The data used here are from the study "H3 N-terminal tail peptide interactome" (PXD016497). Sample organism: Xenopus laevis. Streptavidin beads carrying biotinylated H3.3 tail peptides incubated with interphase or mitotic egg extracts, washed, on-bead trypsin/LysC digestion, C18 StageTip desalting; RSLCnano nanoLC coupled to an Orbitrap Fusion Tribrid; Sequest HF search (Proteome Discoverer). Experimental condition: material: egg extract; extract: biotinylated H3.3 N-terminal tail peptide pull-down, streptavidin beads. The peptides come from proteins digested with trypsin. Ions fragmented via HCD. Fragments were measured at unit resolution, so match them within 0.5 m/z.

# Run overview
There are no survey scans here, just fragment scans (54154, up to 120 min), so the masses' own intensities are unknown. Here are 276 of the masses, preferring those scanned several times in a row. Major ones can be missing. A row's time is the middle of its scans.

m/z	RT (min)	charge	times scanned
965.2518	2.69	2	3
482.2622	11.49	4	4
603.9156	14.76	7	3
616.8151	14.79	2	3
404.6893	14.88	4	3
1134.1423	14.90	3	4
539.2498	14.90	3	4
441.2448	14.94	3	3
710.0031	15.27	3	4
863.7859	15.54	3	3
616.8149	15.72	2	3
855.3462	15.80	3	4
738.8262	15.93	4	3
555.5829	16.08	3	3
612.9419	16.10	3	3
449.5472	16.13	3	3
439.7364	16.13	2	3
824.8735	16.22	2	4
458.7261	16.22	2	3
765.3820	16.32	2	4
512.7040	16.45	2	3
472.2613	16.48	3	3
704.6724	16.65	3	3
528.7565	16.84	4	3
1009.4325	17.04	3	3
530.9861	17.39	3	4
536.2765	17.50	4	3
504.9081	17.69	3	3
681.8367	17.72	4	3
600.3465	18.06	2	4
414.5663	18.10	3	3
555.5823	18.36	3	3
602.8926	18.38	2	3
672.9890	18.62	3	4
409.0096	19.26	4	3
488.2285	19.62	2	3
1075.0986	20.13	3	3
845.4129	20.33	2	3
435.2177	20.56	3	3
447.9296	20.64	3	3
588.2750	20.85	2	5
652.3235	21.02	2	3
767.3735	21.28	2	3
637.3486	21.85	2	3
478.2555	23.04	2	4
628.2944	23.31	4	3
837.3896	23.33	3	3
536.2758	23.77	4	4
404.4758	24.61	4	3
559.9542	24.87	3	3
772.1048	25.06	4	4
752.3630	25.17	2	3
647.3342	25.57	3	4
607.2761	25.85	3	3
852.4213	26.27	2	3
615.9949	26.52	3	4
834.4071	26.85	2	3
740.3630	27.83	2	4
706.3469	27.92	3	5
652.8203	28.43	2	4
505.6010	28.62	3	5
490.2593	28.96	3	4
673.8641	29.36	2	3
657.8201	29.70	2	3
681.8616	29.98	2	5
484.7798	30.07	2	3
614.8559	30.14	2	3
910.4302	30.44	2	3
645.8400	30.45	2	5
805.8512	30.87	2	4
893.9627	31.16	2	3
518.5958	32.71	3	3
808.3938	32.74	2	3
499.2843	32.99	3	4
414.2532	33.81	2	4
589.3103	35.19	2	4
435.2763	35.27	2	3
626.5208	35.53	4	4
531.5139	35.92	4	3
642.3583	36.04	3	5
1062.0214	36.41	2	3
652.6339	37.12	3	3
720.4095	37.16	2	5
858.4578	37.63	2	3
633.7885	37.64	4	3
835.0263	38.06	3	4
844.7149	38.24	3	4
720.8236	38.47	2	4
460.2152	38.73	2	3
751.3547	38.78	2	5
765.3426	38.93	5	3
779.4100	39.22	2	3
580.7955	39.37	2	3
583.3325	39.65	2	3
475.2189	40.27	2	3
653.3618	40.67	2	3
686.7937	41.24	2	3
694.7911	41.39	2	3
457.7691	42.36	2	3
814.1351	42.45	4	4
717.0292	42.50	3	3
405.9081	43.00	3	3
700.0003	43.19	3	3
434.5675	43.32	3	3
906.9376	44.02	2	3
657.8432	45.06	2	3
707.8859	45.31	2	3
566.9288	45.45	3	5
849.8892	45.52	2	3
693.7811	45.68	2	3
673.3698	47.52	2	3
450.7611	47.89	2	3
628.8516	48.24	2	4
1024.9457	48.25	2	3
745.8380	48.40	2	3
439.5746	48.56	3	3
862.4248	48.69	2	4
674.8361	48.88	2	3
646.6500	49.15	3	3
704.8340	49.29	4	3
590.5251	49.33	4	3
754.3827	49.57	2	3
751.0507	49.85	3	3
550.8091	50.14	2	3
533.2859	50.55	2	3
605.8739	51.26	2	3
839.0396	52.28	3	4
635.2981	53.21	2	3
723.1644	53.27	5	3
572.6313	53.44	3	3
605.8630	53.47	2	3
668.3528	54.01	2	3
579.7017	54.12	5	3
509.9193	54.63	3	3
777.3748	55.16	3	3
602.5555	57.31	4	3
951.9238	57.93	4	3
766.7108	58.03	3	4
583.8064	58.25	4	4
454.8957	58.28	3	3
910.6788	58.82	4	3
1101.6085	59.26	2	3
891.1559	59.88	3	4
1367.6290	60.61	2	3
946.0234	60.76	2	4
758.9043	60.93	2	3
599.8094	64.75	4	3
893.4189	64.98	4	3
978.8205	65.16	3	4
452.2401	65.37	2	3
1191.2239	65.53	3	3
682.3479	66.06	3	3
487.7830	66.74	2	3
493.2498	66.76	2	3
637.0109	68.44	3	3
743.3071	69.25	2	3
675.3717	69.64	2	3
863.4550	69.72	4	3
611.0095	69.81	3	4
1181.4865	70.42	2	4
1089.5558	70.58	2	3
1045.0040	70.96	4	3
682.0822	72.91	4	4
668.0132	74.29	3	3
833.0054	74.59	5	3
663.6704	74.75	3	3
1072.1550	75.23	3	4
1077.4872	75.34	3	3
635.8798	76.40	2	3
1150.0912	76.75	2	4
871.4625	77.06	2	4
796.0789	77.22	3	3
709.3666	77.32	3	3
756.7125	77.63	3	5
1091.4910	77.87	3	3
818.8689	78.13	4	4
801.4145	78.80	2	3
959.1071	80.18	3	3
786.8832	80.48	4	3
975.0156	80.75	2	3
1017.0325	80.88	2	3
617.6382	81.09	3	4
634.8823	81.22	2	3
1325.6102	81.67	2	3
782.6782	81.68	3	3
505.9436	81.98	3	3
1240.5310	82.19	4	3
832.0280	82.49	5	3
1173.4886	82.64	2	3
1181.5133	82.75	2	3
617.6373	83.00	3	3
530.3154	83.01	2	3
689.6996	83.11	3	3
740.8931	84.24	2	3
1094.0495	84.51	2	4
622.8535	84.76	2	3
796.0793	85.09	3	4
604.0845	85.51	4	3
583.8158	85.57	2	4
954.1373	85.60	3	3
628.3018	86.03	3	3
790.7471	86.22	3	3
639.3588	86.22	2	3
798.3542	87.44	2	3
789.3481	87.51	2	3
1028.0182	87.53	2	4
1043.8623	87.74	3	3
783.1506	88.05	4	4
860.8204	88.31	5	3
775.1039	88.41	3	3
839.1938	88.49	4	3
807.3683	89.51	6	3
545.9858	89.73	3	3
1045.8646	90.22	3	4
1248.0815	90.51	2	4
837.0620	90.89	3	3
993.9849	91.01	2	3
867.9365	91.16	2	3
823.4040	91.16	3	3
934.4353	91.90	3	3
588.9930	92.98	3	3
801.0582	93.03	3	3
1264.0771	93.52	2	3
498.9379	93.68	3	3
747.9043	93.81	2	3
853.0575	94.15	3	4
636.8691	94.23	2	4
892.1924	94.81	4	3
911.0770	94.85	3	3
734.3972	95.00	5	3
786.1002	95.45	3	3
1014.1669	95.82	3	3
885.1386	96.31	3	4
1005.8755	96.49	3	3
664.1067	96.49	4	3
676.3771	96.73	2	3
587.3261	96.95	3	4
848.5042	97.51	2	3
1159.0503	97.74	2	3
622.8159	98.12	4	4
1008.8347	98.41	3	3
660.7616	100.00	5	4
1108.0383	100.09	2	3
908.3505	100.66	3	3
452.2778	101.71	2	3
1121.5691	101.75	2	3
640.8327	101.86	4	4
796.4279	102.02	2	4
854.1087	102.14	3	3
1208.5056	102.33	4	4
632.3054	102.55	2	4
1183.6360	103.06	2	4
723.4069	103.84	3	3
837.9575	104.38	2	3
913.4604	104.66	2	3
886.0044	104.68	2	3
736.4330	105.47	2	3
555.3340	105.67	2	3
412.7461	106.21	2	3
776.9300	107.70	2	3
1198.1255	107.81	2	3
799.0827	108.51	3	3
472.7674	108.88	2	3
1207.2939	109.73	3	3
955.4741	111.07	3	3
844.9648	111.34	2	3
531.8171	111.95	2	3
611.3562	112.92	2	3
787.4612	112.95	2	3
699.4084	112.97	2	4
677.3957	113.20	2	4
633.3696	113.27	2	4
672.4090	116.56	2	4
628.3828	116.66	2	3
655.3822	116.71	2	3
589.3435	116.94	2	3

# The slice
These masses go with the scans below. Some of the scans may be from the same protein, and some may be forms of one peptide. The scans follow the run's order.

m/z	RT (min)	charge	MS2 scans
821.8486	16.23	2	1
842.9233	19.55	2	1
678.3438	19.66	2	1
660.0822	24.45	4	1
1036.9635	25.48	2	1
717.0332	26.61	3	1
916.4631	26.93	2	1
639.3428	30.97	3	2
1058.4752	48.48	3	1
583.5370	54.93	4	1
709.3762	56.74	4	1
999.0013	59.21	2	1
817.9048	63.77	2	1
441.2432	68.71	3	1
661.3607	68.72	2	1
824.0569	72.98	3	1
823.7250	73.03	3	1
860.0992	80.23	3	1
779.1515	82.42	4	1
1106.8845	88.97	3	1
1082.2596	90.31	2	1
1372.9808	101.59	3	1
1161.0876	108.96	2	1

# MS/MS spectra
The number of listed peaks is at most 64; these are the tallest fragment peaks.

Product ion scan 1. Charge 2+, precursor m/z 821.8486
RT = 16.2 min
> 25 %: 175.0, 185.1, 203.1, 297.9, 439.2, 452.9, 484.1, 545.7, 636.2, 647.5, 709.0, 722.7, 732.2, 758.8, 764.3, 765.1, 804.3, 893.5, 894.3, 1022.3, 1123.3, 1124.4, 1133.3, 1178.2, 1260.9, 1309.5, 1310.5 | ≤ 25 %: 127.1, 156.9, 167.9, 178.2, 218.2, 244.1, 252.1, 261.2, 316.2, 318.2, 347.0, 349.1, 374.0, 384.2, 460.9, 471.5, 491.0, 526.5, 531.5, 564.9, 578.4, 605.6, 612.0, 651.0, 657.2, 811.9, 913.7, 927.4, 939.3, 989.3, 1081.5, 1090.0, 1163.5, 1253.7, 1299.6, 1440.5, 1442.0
Ion assignments: 349.1 = y_3 +SSR, 764.3 = y_8, 893.5 = y_9 +E, 1022.3 = y_10 +E, 1123.3 = y_11 +T, 1309.5 = y_13 +GE, 1440.5 = y_14 +M, 203.1 = b_2 +TT, 1081.5 = b_10, 244.1 = y_2-H2O, 185.1 = b_2-H2O, 316.2 = b_3-H2O, 732.2 = b_7-H2O, 175.0 = y_1 or a_2, 765.1 = y_8 M+1, 1310.5 = y_13 M+1
Proposed peptides:
1. TTMGETEESDGGVSSR	99%
Source protein: Exocyst complex component 1 (exoc1.S, A0A8J1M150)

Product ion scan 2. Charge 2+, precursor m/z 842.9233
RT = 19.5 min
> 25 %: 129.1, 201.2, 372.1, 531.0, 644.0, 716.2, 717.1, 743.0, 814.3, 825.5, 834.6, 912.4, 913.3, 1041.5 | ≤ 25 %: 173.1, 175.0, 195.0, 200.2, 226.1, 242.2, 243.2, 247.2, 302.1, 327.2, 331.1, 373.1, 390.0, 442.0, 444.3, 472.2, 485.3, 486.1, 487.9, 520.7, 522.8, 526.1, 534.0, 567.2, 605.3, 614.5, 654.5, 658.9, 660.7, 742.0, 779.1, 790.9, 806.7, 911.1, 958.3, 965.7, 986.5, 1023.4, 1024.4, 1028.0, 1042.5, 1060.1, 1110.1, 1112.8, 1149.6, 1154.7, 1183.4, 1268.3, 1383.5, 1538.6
Ion assignments: 390.0 = y_3 +QDK, 716.2 = y_6 +PTK, 912.4 = y_8 +PV, 1041.5 = y_9 +E, 1154.7 = y_10 +I, 1268.3 = y_11 +N, 1383.5 = y_12 +D, 743.0 = y_13 2+ +T, 201.2 = b_2 +AE, 302.1 = b_3 +T, 531.0 = b_5 +DN, 644.0 = b_6 +I, 1538.6 = b_14, 129.1 = y_1-H2O, 372.1 = y_3-H2O, 1023.4 = y_9-H2O, 173.1 = a_2, 834.6 = prec-NH3 2+, 373.1 = y_3-H2O M+1, 717.1 = y_6 M+1, 913.3 = y_8 M+1, 1024.4 = y_9-H2O M+1, 1042.5 = y_9 M+1
Proposed peptides:
1. AETDNIEPVPTKQDK	99%
Source protein: Eukaryotic translation initiation factor 5B (LOC108709719, A0A8J1MFI4)

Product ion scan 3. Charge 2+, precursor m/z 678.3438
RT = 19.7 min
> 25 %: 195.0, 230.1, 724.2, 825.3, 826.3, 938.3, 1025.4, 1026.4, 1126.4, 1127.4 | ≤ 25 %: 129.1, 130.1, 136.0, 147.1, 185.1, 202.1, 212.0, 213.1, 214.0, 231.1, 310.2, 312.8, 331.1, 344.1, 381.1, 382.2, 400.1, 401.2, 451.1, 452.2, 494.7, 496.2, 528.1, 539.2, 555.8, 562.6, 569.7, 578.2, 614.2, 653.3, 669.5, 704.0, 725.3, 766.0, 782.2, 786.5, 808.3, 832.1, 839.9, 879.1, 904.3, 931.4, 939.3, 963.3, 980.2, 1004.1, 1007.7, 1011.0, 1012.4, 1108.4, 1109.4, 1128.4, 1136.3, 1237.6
Ion assignments: 147.1 = y_1 +K, 310.2 = y_2 +Y, 381.1 = y_3 +A, 452.2 = y_4 +A, 539.2 = y_5 +S, 653.3 = y_6 +N, 724.2 = y_7 +A, 825.3 = y_8 +T, 938.3 = y_9 +I, 1025.4 = y_10 +S, 1126.4 = y_11 +T, 230.1 = b_2 +TQ, 331.1 = b_3 +T, 904.3 = b_9, 129.1 = y_1-H2O, 808.3 = y_8-NH3, 1108.4 = y_11-H2O, 1237.6 = y_12-NH3, 212.0 = b_2-H2O, 400.1 = b_4-H2O, 614.2 = b_6-H2O, 202.1 = a_2, 669.5 = prec-H2O 2+, 136.0 = immonium Y, 725.3 = y_7 M+1, 826.3 = y_8 M+1, 939.3 = y_9 M+1, 1026.4 = y_10 M+1
Proposed peptides:
1. TQTSITANSAAYK	99%
Source protein: Signal recognition particle receptor subunit beta (XELAEV_18027940mg, A0A974CX81)

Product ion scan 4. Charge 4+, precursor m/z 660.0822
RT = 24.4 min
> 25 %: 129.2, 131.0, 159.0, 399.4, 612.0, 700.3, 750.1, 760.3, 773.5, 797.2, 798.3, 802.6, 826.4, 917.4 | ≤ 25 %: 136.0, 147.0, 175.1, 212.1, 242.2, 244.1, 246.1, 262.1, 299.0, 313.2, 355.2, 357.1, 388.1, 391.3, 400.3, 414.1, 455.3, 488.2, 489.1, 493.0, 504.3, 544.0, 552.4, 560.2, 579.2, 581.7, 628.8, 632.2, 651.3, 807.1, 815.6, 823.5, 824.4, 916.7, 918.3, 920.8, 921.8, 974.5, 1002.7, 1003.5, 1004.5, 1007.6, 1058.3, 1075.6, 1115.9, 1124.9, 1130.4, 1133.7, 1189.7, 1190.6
Ion assignments: 147.0 = y_1 +K, 488.2 = y_4 +NQV, 700.3 = y_6 +PD, 797.2 = y_7 +P, 399.4 = y_7 2+, 1007.6 = y_9 +PL, 504.3 = y_9 2+, 823.5 = y_15 2+, 916.7 = y_17 2+ +SV, 159.0 = b_2 +SA, 355.2 = b_7 2+, 815.6 = b_16 2+, 920.8 = b_18 2+ +PL, 129.2 = y_1-H2O, 357.1 = y_3-NH3, 974.5 = b_10-H2O, 131.0 = a_2, 246.1 = y_2 or b_3, 136.0 = immonium Y, 798.3 = y_7 M+1
Proposed peptides:
1. SASDKYGPSVGQHMGKPLPPDNQVK	99%
Source protein: NAD(P)H dehydrogenase [quinone] 1 (nqo1.L, A0A8J0UYD8)

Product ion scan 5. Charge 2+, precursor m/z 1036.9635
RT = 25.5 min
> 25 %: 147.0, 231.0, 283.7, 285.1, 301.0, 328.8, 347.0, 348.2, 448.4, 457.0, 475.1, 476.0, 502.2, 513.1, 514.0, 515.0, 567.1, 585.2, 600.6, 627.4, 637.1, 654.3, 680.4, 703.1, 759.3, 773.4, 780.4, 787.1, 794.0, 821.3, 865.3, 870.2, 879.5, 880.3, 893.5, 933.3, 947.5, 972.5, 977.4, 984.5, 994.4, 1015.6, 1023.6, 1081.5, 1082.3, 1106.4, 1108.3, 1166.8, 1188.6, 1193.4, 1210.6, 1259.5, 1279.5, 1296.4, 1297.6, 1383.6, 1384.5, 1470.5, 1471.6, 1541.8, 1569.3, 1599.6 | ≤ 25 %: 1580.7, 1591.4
Ion assignments: 147.0 = y_1 +K, 347.0 = y_3 +SL, 448.4 = y_4 +T, 879.5 = y_9, 994.4 = y_10 +D, 1081.5 = y_11 +S, 1296.4 = y_13 +SQ, 1383.6 = y_14 +S, 1470.5 = y_15 +S, 1541.8 = y_16 +A, 475.1 = b_6, 1279.5 = y_13-NH3, 1580.7 = y_17-H2O, 585.2 = b_8-H2O, 759.3 = b_10-H2O, 1384.5 = y_14 M+1, 1471.6 = y_15 M+1
Proposed peptides:
1. SGSGGEGASSSQSDGSSSITSLK	99%
Source protein: Low density lipoprotein receptor adapter protein 1-A (ldlrap1-a, Q801G1)

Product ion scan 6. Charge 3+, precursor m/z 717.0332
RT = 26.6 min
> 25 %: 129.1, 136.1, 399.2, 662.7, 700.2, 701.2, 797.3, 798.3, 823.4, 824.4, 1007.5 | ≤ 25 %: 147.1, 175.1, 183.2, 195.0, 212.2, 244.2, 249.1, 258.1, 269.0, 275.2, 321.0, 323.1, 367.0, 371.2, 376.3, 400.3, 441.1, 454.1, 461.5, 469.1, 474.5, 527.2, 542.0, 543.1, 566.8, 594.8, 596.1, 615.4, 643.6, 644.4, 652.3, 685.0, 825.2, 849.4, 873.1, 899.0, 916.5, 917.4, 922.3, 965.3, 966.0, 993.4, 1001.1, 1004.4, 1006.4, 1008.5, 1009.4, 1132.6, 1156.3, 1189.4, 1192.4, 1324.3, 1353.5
Compared with scan 4, this peptide measures about 488.22 Da lighter. Recurring here: that scan's y_1, y_6, y_7, y_7 2+, y_9, y_15 2+ and y_17 2+.
Ion assignments: 147.1 = y_1 +K, 700.2 = y_6, 797.3 = y_7 +P, 399.2 = y_7 2+, 1007.5 = y_9 +PL, 1192.4 = y_11 +GK, 823.4 = y_15 2+, 873.1 = y_16 2+ +V, 916.5 = y_17 2+ +S, 965.3 = y_18 2+ +P, 129.1 = y_1-H2O, 543.1 = b_6-H2O, 662.7 = y_12 2+ or y_19 3+, 136.1 = immonium Y, 798.3 = y_7 M+1, 1008.5 = y_9 M+1
Proposed peptides:
1. YGPSVGQHMGKPLPPDNQVK	99%
Source protein: NAD(P)H dehydrogenase [quinone] 1 (nqo1.L, A0A8J0UYD8)

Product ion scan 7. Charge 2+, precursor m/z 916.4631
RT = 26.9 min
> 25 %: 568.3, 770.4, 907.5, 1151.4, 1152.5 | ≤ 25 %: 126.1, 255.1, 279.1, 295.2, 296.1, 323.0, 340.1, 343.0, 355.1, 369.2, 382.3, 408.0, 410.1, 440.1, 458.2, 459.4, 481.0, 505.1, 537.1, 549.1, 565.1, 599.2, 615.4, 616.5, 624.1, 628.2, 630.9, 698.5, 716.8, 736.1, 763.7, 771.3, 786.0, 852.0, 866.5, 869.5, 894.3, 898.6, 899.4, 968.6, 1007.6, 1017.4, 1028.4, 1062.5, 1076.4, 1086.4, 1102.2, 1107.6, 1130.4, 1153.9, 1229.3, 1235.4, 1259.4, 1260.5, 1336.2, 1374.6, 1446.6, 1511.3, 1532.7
Ion assignments: 343.0 = y_3 +APR, 568.3 = y_5 +KP, 770.4 = y_7 +SD, 869.5 = y_8 +V, 968.6 = y_9 +V, 549.1 = y_10 2+ +Q, 1259.4 = y_11 +Y, 1532.7 = y_14 +SAD, 458.2 = b_5, 736.1 = b_7 +DY, 1062.5 = b_10 +QVV, 255.1 = y_2-NH3, 369.2 = b_4-H2O, 440.1 = y_4 or b_5-H2O, 1374.6 = y_12 or b_13-H2O, 907.5 = prec-H2O 2+, 771.3 = y_7 M+1
Proposed peptides:
1. TPTSADYQVVSDKPAPR	99%
Source protein: Nucleoporin NUP53 (I1VEB0)

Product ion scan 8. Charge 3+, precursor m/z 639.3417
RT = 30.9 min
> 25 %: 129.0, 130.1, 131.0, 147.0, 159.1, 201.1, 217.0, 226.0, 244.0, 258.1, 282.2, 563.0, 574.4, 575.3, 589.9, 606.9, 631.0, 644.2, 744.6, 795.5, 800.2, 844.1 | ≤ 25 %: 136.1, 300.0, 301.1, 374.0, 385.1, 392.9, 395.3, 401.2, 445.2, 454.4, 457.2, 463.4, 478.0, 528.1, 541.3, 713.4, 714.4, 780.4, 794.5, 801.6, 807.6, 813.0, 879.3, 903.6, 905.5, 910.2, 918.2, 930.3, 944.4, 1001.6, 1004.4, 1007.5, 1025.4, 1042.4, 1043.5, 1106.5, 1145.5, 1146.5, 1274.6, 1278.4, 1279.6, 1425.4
Ion assignments: 147.0 = y_1 +K, 445.2 = y_4 +LGK, 644.2 = y_6 +AQ, 1001.6 = y_10, 1145.5 = y_12 +GS, 1274.6 = y_13 +E, 463.4 = y_14 3+ +L, 744.6 = y_15 2+ +T, 795.5 = y_16 2+ +T, 844.1 = y_17 2+ +P, 563.0 = y_17 3+, 879.3 = y_18 2+ +A, 159.1 = b_2 +SA, 129.0 = y_1-H2O, 131.0 = a_2, 800.2 = y_8 or a_9
Proposed peptides:
1. SAAPTTLEGSNSGVAQLGKK	99%
Source protein: Signal recognition particle receptor subunit beta (XELAEV_18027940mg, A0A974CX81)

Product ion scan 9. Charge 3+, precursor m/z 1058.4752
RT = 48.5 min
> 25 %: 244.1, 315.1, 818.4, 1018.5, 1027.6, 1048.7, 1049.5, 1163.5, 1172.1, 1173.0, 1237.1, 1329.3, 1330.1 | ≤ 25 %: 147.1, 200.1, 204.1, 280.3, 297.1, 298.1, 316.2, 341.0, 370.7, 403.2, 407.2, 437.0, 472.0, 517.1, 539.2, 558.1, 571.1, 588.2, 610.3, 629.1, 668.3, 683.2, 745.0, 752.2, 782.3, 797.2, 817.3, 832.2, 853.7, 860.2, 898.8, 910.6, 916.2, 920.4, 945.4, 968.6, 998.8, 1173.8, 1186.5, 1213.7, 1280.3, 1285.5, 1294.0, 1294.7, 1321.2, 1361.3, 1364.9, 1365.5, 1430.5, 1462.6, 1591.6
Ion assignments: 147.1 = y_1 +K, 403.2 = y_3 +KK, 818.4 = y_7, 1163.5 = y_10 +DDD, 1462.6 = y_13 +VEA, 1591.6 = y_14 +E, 832.2 = y_15 2+ +A, 1172.1 = y_22 2+, 1294.0 = y_24 2+ +NE, 1329.3 = y_25 2+ +A, 1364.9 = y_26 2+ +A, 1430.5 = y_27 2+ +M, 244.1 = b_2 +NE, 315.1 = b_3 +A, 517.1 = b_5 +MA, 588.2 = b_6 +A, 297.1 = b_3-H2O, 298.1 = b_3-NH3, 571.1 = b_6-NH3
Proposed peptides:
1. NEAMAANEPEVNVAAAEVEADDDNEGDKKK	90%
Source protein: Eukaryotic translation initiation factor 5B (LOC108709719, A0A8J1MFI4)

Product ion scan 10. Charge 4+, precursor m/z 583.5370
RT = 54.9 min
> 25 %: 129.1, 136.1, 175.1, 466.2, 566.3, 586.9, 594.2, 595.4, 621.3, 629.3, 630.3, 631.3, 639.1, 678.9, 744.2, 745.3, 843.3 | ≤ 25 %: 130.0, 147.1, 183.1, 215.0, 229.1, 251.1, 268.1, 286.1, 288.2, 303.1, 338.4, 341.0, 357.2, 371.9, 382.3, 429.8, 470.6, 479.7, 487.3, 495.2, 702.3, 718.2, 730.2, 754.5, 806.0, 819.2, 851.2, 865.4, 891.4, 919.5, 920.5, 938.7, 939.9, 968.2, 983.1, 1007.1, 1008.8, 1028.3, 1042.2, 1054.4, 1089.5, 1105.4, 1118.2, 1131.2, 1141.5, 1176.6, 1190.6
Ion assignments: 175.1 = y_1 +R, 303.1 = y_2 +Q, 466.2 = y_3 +Y, 629.3 = y_4 +Y, 744.2 = y_5 +D, 843.3 = y_6 +V, 621.3 = y_10 2+, 806.0 = y_13 2+ +HTM, 357.2 = b_3 +SRL, 479.7 = b_8 2+, 1089.5 = b_9 +M, 1190.6 = b_10 +T, 639.1 = b_11 2+ +S, 851.2 = b_15 2+, 286.1 = y_2-NH3, 702.3 = b_6-H2O, 586.9 = b_10-H2O 2+, 630.3 = b_11-H2O 2+, 678.9 = b_12-H2O 2+, 136.1 = immonium Y, 745.3 = y_5 M+1
Proposed peptides:
1. SRLEAYHTMTSPLVDYYQR isolated at M+1	99%
Source protein: Adenylate kinase 2, mitochondrial (AK2, A0A974H061)

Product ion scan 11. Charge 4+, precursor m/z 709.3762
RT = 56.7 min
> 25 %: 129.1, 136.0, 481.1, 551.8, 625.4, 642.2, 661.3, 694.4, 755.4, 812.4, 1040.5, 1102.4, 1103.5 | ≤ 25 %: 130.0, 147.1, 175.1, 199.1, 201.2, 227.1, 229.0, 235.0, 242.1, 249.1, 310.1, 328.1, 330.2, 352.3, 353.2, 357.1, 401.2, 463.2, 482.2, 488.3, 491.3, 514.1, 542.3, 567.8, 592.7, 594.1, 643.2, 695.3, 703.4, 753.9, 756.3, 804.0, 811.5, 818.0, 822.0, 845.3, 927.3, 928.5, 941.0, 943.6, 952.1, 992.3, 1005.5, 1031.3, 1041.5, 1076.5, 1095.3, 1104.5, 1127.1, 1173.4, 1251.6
Ion assignments: 147.1 = y_1 +K, 1005.5 = y_8, 1102.4 = y_9 +P, 551.8 = y_9 2+, 753.9 = y_12 2+ +EQF, 927.3 = y_15 2+ +TFV, 992.3 = y_16 2+ +E, 1040.5 = y_17 2+ +P, 694.4 = y_17 3+, 242.1 = b_2 +KL, 229.0 = b_4 2+ +QS, 514.1 = b_5 +G, 642.2 = b_6 +Q, 755.4 = b_7 +L, 491.3 = b_9 2+ +PE, 129.1 = y_1-H2O, 357.1 = y_3-NH3 or y_6 2+, 136.0 = immonium Y, 756.3 = b_7 M+1, 1103.5 = y_9 M+1
Proposed peptides:
1. KLQSGQLPETFVEQFPYETHTVKK	99%
Source protein: non-specific serine/threonine protein kinase (pkr2.L, A0A1L8G7H7)

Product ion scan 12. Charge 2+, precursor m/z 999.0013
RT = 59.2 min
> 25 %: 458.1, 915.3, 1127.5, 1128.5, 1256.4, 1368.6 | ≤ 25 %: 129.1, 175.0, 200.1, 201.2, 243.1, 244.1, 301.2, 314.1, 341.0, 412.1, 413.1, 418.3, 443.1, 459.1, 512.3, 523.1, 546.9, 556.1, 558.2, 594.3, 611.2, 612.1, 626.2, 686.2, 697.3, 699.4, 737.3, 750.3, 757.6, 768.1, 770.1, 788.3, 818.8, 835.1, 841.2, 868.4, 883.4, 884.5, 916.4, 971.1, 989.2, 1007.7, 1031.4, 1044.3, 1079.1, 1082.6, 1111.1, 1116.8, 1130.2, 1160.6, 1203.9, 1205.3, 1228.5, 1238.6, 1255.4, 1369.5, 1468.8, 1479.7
Ion assignments: 175.0 = y_1 +R, 458.1 = y_4 +PSV, 915.3 = y_8, 1127.5 = y_10 +PD, 1368.6 = y_12 +IQ, 200.1 = b_2 +AQ, 314.1 = b_3 +N, 443.1 = b_4 +E, 611.2 = b_6-H2O, 459.1 = y_4 M+1, 916.4 = y_8 M+1, 1128.5 = y_10 M+1, 1369.5 = y_12 M+1
Proposed peptides:
1. AQNESVIQPDTENLPSVR	99%
Source protein: RNA-polymerase II-associated protein 3-like C-terminal domain-containing protein (XELAEV_18033881mg, A0A974CK11)

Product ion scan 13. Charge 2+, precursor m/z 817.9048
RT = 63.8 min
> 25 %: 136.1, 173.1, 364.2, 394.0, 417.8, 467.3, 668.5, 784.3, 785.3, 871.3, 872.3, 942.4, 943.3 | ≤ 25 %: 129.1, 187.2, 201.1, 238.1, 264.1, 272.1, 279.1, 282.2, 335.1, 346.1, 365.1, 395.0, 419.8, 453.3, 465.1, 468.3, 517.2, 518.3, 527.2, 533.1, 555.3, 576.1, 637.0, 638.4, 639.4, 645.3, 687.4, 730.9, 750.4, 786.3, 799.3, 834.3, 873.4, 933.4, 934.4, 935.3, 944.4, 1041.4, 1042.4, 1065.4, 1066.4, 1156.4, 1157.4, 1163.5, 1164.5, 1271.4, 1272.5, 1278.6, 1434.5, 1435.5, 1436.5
Ion assignments: 272.1 = y_2 +PR, 517.2 = y_5 +GST, 687.4 = y_7 +GL, 784.3 = y_8 +P, 871.3 = y_9 +S, 942.4 = y_10 +A, 1041.4 = y_11 +V, 1156.4 = y_12 +D, 1271.4 = y_13 +D, 1434.5 = y_14 +Y, 201.1 = b_2 +SI, 364.2 = b_3 +Y, 346.1 = b_3-H2O, 576.1 = b_5-H2O, 173.1 = a_2, 136.1 = immonium Y, 785.3 = y_8 M+1, 872.3 = y_9 M+1, 943.3 = y_10 M+1, 1042.4 = y_11 M+1, 1272.5 = y_13 M+1, 1435.5 = y_14 M+1
Proposed peptides:
1. SIYDDVASPGLGSTPR	99%
Source protein: Nucleoporin NUP53 (I1VEB0)

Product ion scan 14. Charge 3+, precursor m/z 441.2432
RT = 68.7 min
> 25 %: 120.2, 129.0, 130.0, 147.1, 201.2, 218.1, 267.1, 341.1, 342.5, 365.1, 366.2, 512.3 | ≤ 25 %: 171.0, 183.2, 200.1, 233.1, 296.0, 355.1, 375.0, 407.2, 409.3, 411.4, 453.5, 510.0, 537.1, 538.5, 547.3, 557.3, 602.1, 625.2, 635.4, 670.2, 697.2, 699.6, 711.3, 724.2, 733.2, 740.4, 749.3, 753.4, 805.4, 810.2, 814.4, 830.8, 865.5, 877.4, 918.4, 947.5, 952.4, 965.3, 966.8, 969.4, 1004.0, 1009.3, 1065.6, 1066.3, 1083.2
Ion assignments: 147.1 = y_1 +K, 218.1 = y_2 +A, 365.1 = y_3 +F, 183.2 = y_3 2+, 512.3 = y_4 +F, 625.2 = y_5 +I, 547.3 = y_9 2+, 697.2 = b_6, 129.0 = y_1-H2O, 200.1 = y_2-H2O, 947.5 = y_8-H2O, 538.5 = y_9-H2O 2+, 201.2 = a_2, 120.2 = immonium F
Proposed peptides:
1. DLKPENIFFAK	99%
Source protein: non-specific serine/threonine protein kinase (pkr2.L, A0A1L8G7H7)

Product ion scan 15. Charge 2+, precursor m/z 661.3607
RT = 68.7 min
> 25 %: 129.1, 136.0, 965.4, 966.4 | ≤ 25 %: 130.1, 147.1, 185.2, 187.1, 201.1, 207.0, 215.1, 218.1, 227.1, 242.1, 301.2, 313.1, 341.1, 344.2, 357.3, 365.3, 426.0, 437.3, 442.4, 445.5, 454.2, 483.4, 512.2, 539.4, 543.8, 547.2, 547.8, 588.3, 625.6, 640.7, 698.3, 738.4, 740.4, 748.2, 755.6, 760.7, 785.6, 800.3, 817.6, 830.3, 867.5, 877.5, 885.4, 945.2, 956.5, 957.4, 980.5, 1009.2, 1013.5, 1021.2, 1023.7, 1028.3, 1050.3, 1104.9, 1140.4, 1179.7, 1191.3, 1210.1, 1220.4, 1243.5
Same neutral mass as scan 14, in a different charge state and at about the same time. The peaks in common include scan 14's y_1, y_2, y_3, y_4 and y_9 2+.
Ion assignments: 147.1 = y_1 +K, 218.1 = y_2 +A, 365.3 = y_3 +F, 512.2 = y_4 +F, 313.1 = y_5 2+ +I, 965.4 = y_8 +PEN, 483.4 = y_8 2+, 547.2 = y_9 2+ +K, 357.3 = b_3 +DLK, 454.2 = b_4 +P, 957.4 = b_8, 129.1 = y_1-H2O, 437.3 = b_4-NH3, 543.8 = b_9-H2O 2+, 201.1 = a_2 or y_2-NH3
Proposed peptides:
1. DLKPENIFFAK	99%
Source protein: non-specific serine/threonine protein kinase (pkr2.L, A0A1L8G7H7)

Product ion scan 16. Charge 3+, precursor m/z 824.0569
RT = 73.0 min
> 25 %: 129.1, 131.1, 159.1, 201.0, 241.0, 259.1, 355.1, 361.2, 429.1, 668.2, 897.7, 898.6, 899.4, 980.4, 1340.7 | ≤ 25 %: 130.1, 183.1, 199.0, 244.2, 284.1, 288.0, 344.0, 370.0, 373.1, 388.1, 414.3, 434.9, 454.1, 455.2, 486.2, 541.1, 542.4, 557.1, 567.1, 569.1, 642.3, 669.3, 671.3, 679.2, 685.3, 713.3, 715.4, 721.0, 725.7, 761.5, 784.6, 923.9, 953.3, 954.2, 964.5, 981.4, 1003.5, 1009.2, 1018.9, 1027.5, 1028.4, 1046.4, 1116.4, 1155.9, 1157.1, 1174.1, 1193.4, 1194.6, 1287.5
Ion assignments: 429.1 = y_4, 557.1 = y_5 +K, 899.4 = y_8 +DLN, 1046.4 = y_9 +F, 1193.4 = y_10 +F, 1340.7 = y_11 +F, 897.7 = y_15 2+, 642.3 = y_16 3+ +E, 1027.5 = y_17 2+ +E, 1155.9 = y_19 2+ +EE, 159.1 = b_2 +SA, 288.0 = b_3 +E, 129.1 = y_1-H2O, 131.1 = a_2, 671.3 = y_6 or y_11 2+
Proposed peptides:
1. SAEEEEPTQQFFFDLNKPQGK isolated at M+1	98%
Source protein: CWF19-like protein 1 (cwf19l1, Q8AVL0)

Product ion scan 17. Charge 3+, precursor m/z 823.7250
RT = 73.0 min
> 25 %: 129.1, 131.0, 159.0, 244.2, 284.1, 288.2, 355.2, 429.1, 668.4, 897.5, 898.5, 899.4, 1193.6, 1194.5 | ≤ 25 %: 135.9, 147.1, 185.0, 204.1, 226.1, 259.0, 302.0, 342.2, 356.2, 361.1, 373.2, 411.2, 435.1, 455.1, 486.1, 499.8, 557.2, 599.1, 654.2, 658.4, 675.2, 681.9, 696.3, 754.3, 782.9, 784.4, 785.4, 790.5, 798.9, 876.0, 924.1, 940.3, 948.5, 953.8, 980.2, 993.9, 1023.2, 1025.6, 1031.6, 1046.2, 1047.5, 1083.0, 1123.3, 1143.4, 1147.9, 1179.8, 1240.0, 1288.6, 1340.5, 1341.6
Ion assignments: 147.1 = y_1 +K, 204.1 = y_2 +G, 429.1 = y_4 +PQ, 557.2 = y_5 +K, 784.4 = y_7 +LN, 899.4 = y_8 +D, 1193.6 = y_10 +FF, 798.9 = y_13 2+ +QQF, 898.5 = y_15 2+ +PT, 599.1 = y_15 3+, 159.0 = b_2 +SA, 288.2 = b_3 +E, 675.2 = b_6 +EEE, 129.1 = y_1-H2O, 411.2 = y_4-H2O, 754.3 = b_7-H2O, 131.0 = a_2
Proposed peptides:
1. SAEEEEPTQQFFFDLNKPQGK	99%
Source protein: CWF19-like protein 1 (cwf19l1, Q8AVL0)

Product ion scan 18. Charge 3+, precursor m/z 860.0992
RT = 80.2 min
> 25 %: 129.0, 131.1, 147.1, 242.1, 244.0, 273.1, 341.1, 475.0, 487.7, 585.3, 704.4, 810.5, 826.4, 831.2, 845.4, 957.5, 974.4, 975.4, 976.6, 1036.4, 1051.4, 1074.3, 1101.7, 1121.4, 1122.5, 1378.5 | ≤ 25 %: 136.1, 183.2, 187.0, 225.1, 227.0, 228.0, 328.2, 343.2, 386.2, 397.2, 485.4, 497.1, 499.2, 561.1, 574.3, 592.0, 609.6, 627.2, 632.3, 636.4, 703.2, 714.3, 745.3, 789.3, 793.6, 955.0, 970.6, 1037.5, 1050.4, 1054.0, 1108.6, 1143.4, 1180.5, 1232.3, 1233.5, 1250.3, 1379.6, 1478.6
Ion assignments: 147.1 = y_1 +K, 585.3 = y_5, 714.3 = y_6 +E, 974.4 = y_8 +PY, 1121.4 = y_9 +F, 1378.5 = y_11 +EQ, 242.1 = b_2 +LQ, 386.2 = b_4 +SG, 627.2 = b_6 +QL, 129.0 = y_1-H2O, 225.1 = b_2-NH3, 497.1 = b_5-NH3, 592.0 = b_11-H2O 2+, 136.1 = immonium Y, 975.4 = y_8 M+1, 1122.5 = y_9 M+1, 1379.6 = y_11 M+1
Proposed peptides:
1. LQSGQLPETFVEQFPYETHTVK	99%
Source protein: non-specific serine/threonine protein kinase (pkr2.L, A0A1L8G7H7)

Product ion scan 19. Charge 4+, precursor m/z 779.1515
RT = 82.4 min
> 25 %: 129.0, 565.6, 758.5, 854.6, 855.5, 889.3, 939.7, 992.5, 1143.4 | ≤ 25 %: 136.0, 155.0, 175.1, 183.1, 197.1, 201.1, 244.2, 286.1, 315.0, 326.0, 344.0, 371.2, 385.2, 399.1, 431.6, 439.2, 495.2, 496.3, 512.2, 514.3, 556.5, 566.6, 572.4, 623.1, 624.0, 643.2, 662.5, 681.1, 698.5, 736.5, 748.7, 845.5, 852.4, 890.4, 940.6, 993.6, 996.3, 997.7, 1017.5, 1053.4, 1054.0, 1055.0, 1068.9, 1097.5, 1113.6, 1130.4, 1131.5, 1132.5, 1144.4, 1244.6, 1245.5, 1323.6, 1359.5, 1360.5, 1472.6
Ion assignments: 175.1 = y_1 +R, 852.4 = y_7, 495.2 = y_8 2+ +H, 1143.4 = y_10 +PG, 572.4 = y_10 2+, 1244.6 = y_11 +T, 1359.5 = y_12 +D, 1472.6 = y_13 +I, 992.5 = y_18 2+, 889.3 = b_7, 1017.5 = b_8 +K, 1130.4 = b_9 +I, 385.2 = y_3-NH3, 244.2 = b_2-H2O, 1054.0 = b_19-H2O 2+, 890.4 = b_7 M+1, 1144.4 = y_10 M+1, 1245.5 = y_11 M+1
Proposed peptides:
1. NFDRENIKIPGMLIIDTPGHESFSNLR	99%
Source protein: Eukaryotic translation initiation factor 5B (LOC108709719, A0A8J1MFI4)

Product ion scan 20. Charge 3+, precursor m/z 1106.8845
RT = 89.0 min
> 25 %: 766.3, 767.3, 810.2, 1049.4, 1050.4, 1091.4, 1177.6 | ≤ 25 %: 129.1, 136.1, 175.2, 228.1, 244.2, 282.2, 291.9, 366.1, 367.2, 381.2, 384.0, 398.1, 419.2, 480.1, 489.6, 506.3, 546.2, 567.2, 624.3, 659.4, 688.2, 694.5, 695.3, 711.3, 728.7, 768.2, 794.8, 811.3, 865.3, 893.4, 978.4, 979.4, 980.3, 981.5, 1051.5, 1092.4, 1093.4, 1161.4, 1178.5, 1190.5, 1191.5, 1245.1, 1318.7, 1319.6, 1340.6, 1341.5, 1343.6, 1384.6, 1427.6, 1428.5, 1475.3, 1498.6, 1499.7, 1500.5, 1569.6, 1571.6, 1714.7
Ion assignments: 419.2 = y_3 +PFR, 506.3 = y_4 +S, 766.3 = y_6 +PY, 865.3 = y_7 +V, 1049.4 = y_9 +PS, 1177.6 = y_10 +Q, 1340.6 = y_11 +Y, 1427.6 = y_12 +S, 1498.6 = y_13 +A, 1569.6 = y_14 +A, 367.2 = b_4, 480.1 = b_5 +L, 567.2 = b_6 +S, 695.3 = b_7 +Q, 810.2 = b_8 +D, 978.4 = b_10 +PA, 489.6 = b_10 2+, 1091.4 = b_11 +I, 546.2 = b_11 2+, 1190.5 = b_12 +V, 1499.7 = b_30 2+, 1571.6 = y_30-H2O 2+, 794.8 = b_16-NH3 2+ or b_16-H2O 2+, 136.1 = immonium Y, 767.3 = y_6 M+1, 811.3 = b_8 M+1, 979.4 = b_10 M+1, 1050.4 = y_9 M+1, 1092.4 = b_11 M+1, 1178.5 = y_10 M+1, 1191.5 = b_12 M+1, 1428.5 = y_12 M+1
Proposed peptides:
1. ASHALSQDPAIVQSSLGSAASYQPSVPYSPFR	99%
Source protein: Protein LSM14 homolog B-B (lsm14b-b, Q498K9)

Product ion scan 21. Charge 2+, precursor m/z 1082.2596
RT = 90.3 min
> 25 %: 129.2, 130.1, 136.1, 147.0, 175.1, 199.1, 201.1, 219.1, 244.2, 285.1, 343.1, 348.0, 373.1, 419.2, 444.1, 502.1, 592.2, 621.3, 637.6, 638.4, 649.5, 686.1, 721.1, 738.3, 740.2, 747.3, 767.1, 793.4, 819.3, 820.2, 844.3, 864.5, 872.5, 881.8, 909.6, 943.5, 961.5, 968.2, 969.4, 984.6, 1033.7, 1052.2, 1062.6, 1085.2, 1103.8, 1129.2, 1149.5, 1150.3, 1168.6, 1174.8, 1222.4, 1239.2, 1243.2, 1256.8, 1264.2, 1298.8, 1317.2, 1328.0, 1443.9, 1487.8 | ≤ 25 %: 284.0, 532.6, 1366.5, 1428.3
Ion assignments: no assignments
Proposed peptides: unassigned

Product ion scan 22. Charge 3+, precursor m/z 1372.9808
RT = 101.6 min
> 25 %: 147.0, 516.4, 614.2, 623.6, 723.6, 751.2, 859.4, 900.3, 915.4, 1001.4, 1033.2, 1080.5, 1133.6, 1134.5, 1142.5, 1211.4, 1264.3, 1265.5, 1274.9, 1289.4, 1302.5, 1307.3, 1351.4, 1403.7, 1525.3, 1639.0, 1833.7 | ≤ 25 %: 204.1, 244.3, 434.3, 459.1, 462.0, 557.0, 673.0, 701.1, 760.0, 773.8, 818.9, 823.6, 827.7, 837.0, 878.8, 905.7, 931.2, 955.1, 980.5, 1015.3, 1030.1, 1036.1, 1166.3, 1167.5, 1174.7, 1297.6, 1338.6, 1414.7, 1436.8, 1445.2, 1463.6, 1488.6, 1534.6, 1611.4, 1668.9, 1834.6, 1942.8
Ion assignments: 147.0 = y_1 +K, 462.0 = y_4 +DIS, 1080.5 = y_10, 1264.3 = y_12 +PS, 1351.4 = y_13 +S, 1142.5 = y_22 2+, 859.4 = b_7, 623.6 = b_12 2+, 723.6 = b_14 2+ +QA, 1833.7 = b_18, 1265.5 = y_12 M+1, 1834.6 = b_18 M+1
Proposed peptides:
1. SNDRWSLAGGTTQAMSAVPESTTNSSQSPSPFAGFVDISK isolated at M+1	85%
2. another sequence or form	15%
Source protein: non-specific serine/threonine protein kinase (pkr2.L, A0A1L8G7H7)

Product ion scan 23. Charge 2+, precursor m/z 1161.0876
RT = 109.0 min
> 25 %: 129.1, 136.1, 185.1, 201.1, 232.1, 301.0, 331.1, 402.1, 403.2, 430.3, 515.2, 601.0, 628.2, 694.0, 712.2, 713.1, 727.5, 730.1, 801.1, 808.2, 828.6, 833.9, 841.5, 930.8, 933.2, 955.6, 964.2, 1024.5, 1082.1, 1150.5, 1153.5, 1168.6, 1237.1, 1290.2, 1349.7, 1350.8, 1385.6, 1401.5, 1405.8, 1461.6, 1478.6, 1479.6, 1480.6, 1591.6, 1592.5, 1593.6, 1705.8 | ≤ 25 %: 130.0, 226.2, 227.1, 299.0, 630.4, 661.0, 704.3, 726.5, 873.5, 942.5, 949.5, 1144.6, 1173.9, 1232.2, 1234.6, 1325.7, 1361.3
Ion assignments: 232.1 = y_2 +GR, 331.1 = y_3 +V, 402.1 = y_4 +A, 515.2 = y_5 +I, 628.2 = y_6 +L, 727.5 = y_7 +V, 828.6 = y_8 +T, 942.5 = y_9 +N, 1234.6 = y_11 +EY, 1349.7 = y_12 +D, 1478.6 = y_13 +E, 1591.6 = y_14 +I, 730.1 = b_7, 1461.6 = y_13-NH3, 299.0 = b_3-H2O, 712.2 = b_7-H2O, 713.1 = b_7-NH3, 1361.3 = b_12-H2O, 136.1 = immonium Y, 403.2 = y_4 M+1, 1592.5 = y_14 M+1
Proposed peptides:
1. STQGDQIIEDEYNTVLIAVGR	99%
Source protein: Thioredoxin reductase 3 (txnrd3.S, A0A8J0QGF0)

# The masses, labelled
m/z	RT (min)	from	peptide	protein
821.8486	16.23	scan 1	TTMGETEESDGGVSSR	exoc1.S
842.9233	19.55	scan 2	AETDNIEPVPTKQDK	Eukaryotic translation initiation factor 5B (A0A8J1MFI4)
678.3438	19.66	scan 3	TQTSITANSAAYK	Signal recognition particle receptor subunit beta (A0A974CX81)
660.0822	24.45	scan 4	SASDKYGPSVGQHMGKPLPPDNQVK	nqo1.L
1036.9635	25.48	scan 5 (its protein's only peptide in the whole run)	SGSGGEGASSSQSDGSSSITSLK	ldlrap1-a (rests on one peptide)
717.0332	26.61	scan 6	YGPSVGQHMGKPLPPDNQVK	nqo1.L
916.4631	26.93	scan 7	TPTSADYQVVSDKPAPR	Nucleoporin NUP53 (I1VEB0)
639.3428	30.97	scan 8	SAAPTTLEGSNSGVAQLGKK	Signal recognition particle receptor subunit beta (A0A974CX81)
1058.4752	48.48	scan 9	NEAMAANEPEVNVAAAEVEADDDNEGDKKK	Eukaryotic translation initiation factor 5B (A0A8J1MFI4)
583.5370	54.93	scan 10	SRLEAYHTMTSPLVDYYQR isolated at M+1	AK2
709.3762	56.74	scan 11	KLQSGQLPETFVEQFPYETHTVKK	pkr2.L
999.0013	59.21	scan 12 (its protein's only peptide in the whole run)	AQNESVIQPDTENLPSVR	RNA-polymerase II-associated protein 3-like C-terminal domain-containing protein (A0A974CK11) (rests on one peptide)
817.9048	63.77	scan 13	SIYDDVASPGLGSTPR	Nucleoporin NUP53 (I1VEB0)
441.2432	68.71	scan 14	DLKPENIFFAK	pkr2.L
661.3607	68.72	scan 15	DLKPENIFFAK	pkr2.L
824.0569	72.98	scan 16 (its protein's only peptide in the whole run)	SAEEEEPTQQFFFDLNKPQGK isolated at M+1	cwf19l1 (rests on one peptide)
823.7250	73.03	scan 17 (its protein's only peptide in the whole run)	SAEEEEPTQQFFFDLNKPQGK	cwf19l1 (rests on one peptide)
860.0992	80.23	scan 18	LQSGQLPETFVEQFPYETHTVK	pkr2.L
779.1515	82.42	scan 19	NFDRENIKIPGMLIIDTPGHESFSNLR	Eukaryotic translation initiation factor 5B (A0A8J1MFI4)
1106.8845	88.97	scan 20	ASHALSQDPAIVQSSLGSAASYQPSVPYSPFR	lsm14b-b
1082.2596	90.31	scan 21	no label	-
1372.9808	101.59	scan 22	SNDRWSLAGGTTQAMSAVPESTTNSSQSPSPFAGFVDISK isolated at M+1	pkr2.L
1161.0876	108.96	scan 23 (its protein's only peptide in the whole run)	STQGDQIIEDEYNTVLIAVGR	txnrd3.S (rests on one peptide)

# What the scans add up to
- Scans 2, 9 and 19: 3 peptides of Eukaryotic translation initiation factor 5B (LOC108709719, A0A8J1MFI4). These scans cover residues 79-93, 271-300 and 682-708 of its 1215 residues.
- Scans 3 and 8: 2 peptides of Signal recognition particle receptor subunit beta (XELAEV_18027940mg, A0A974CX81). These scans cover residues 864-876 and 981-1000 of its 1043 residues.
- Scans 4 and 6: 2 peptides of NAD(P)H dehydrogenase [quinone] 1 (nqo1.L, A0A8J0UYD8). These scans cover residues 251-275 of its 281 residues.
- Scans 7 and 13: 2 peptides of Nucleoporin NUP53 (I1VEB0). These scans cover residues 87-102 and 288-304 of its 320 residues.
- Scans 11, 14, 15, 18 and 22: 4 peptides of non-specific serine/threonine protein kinase (pkr2.L, A0A1L8G7H7). These scans cover residues 218-257, 388-398 and 475-498 of its 528 residues.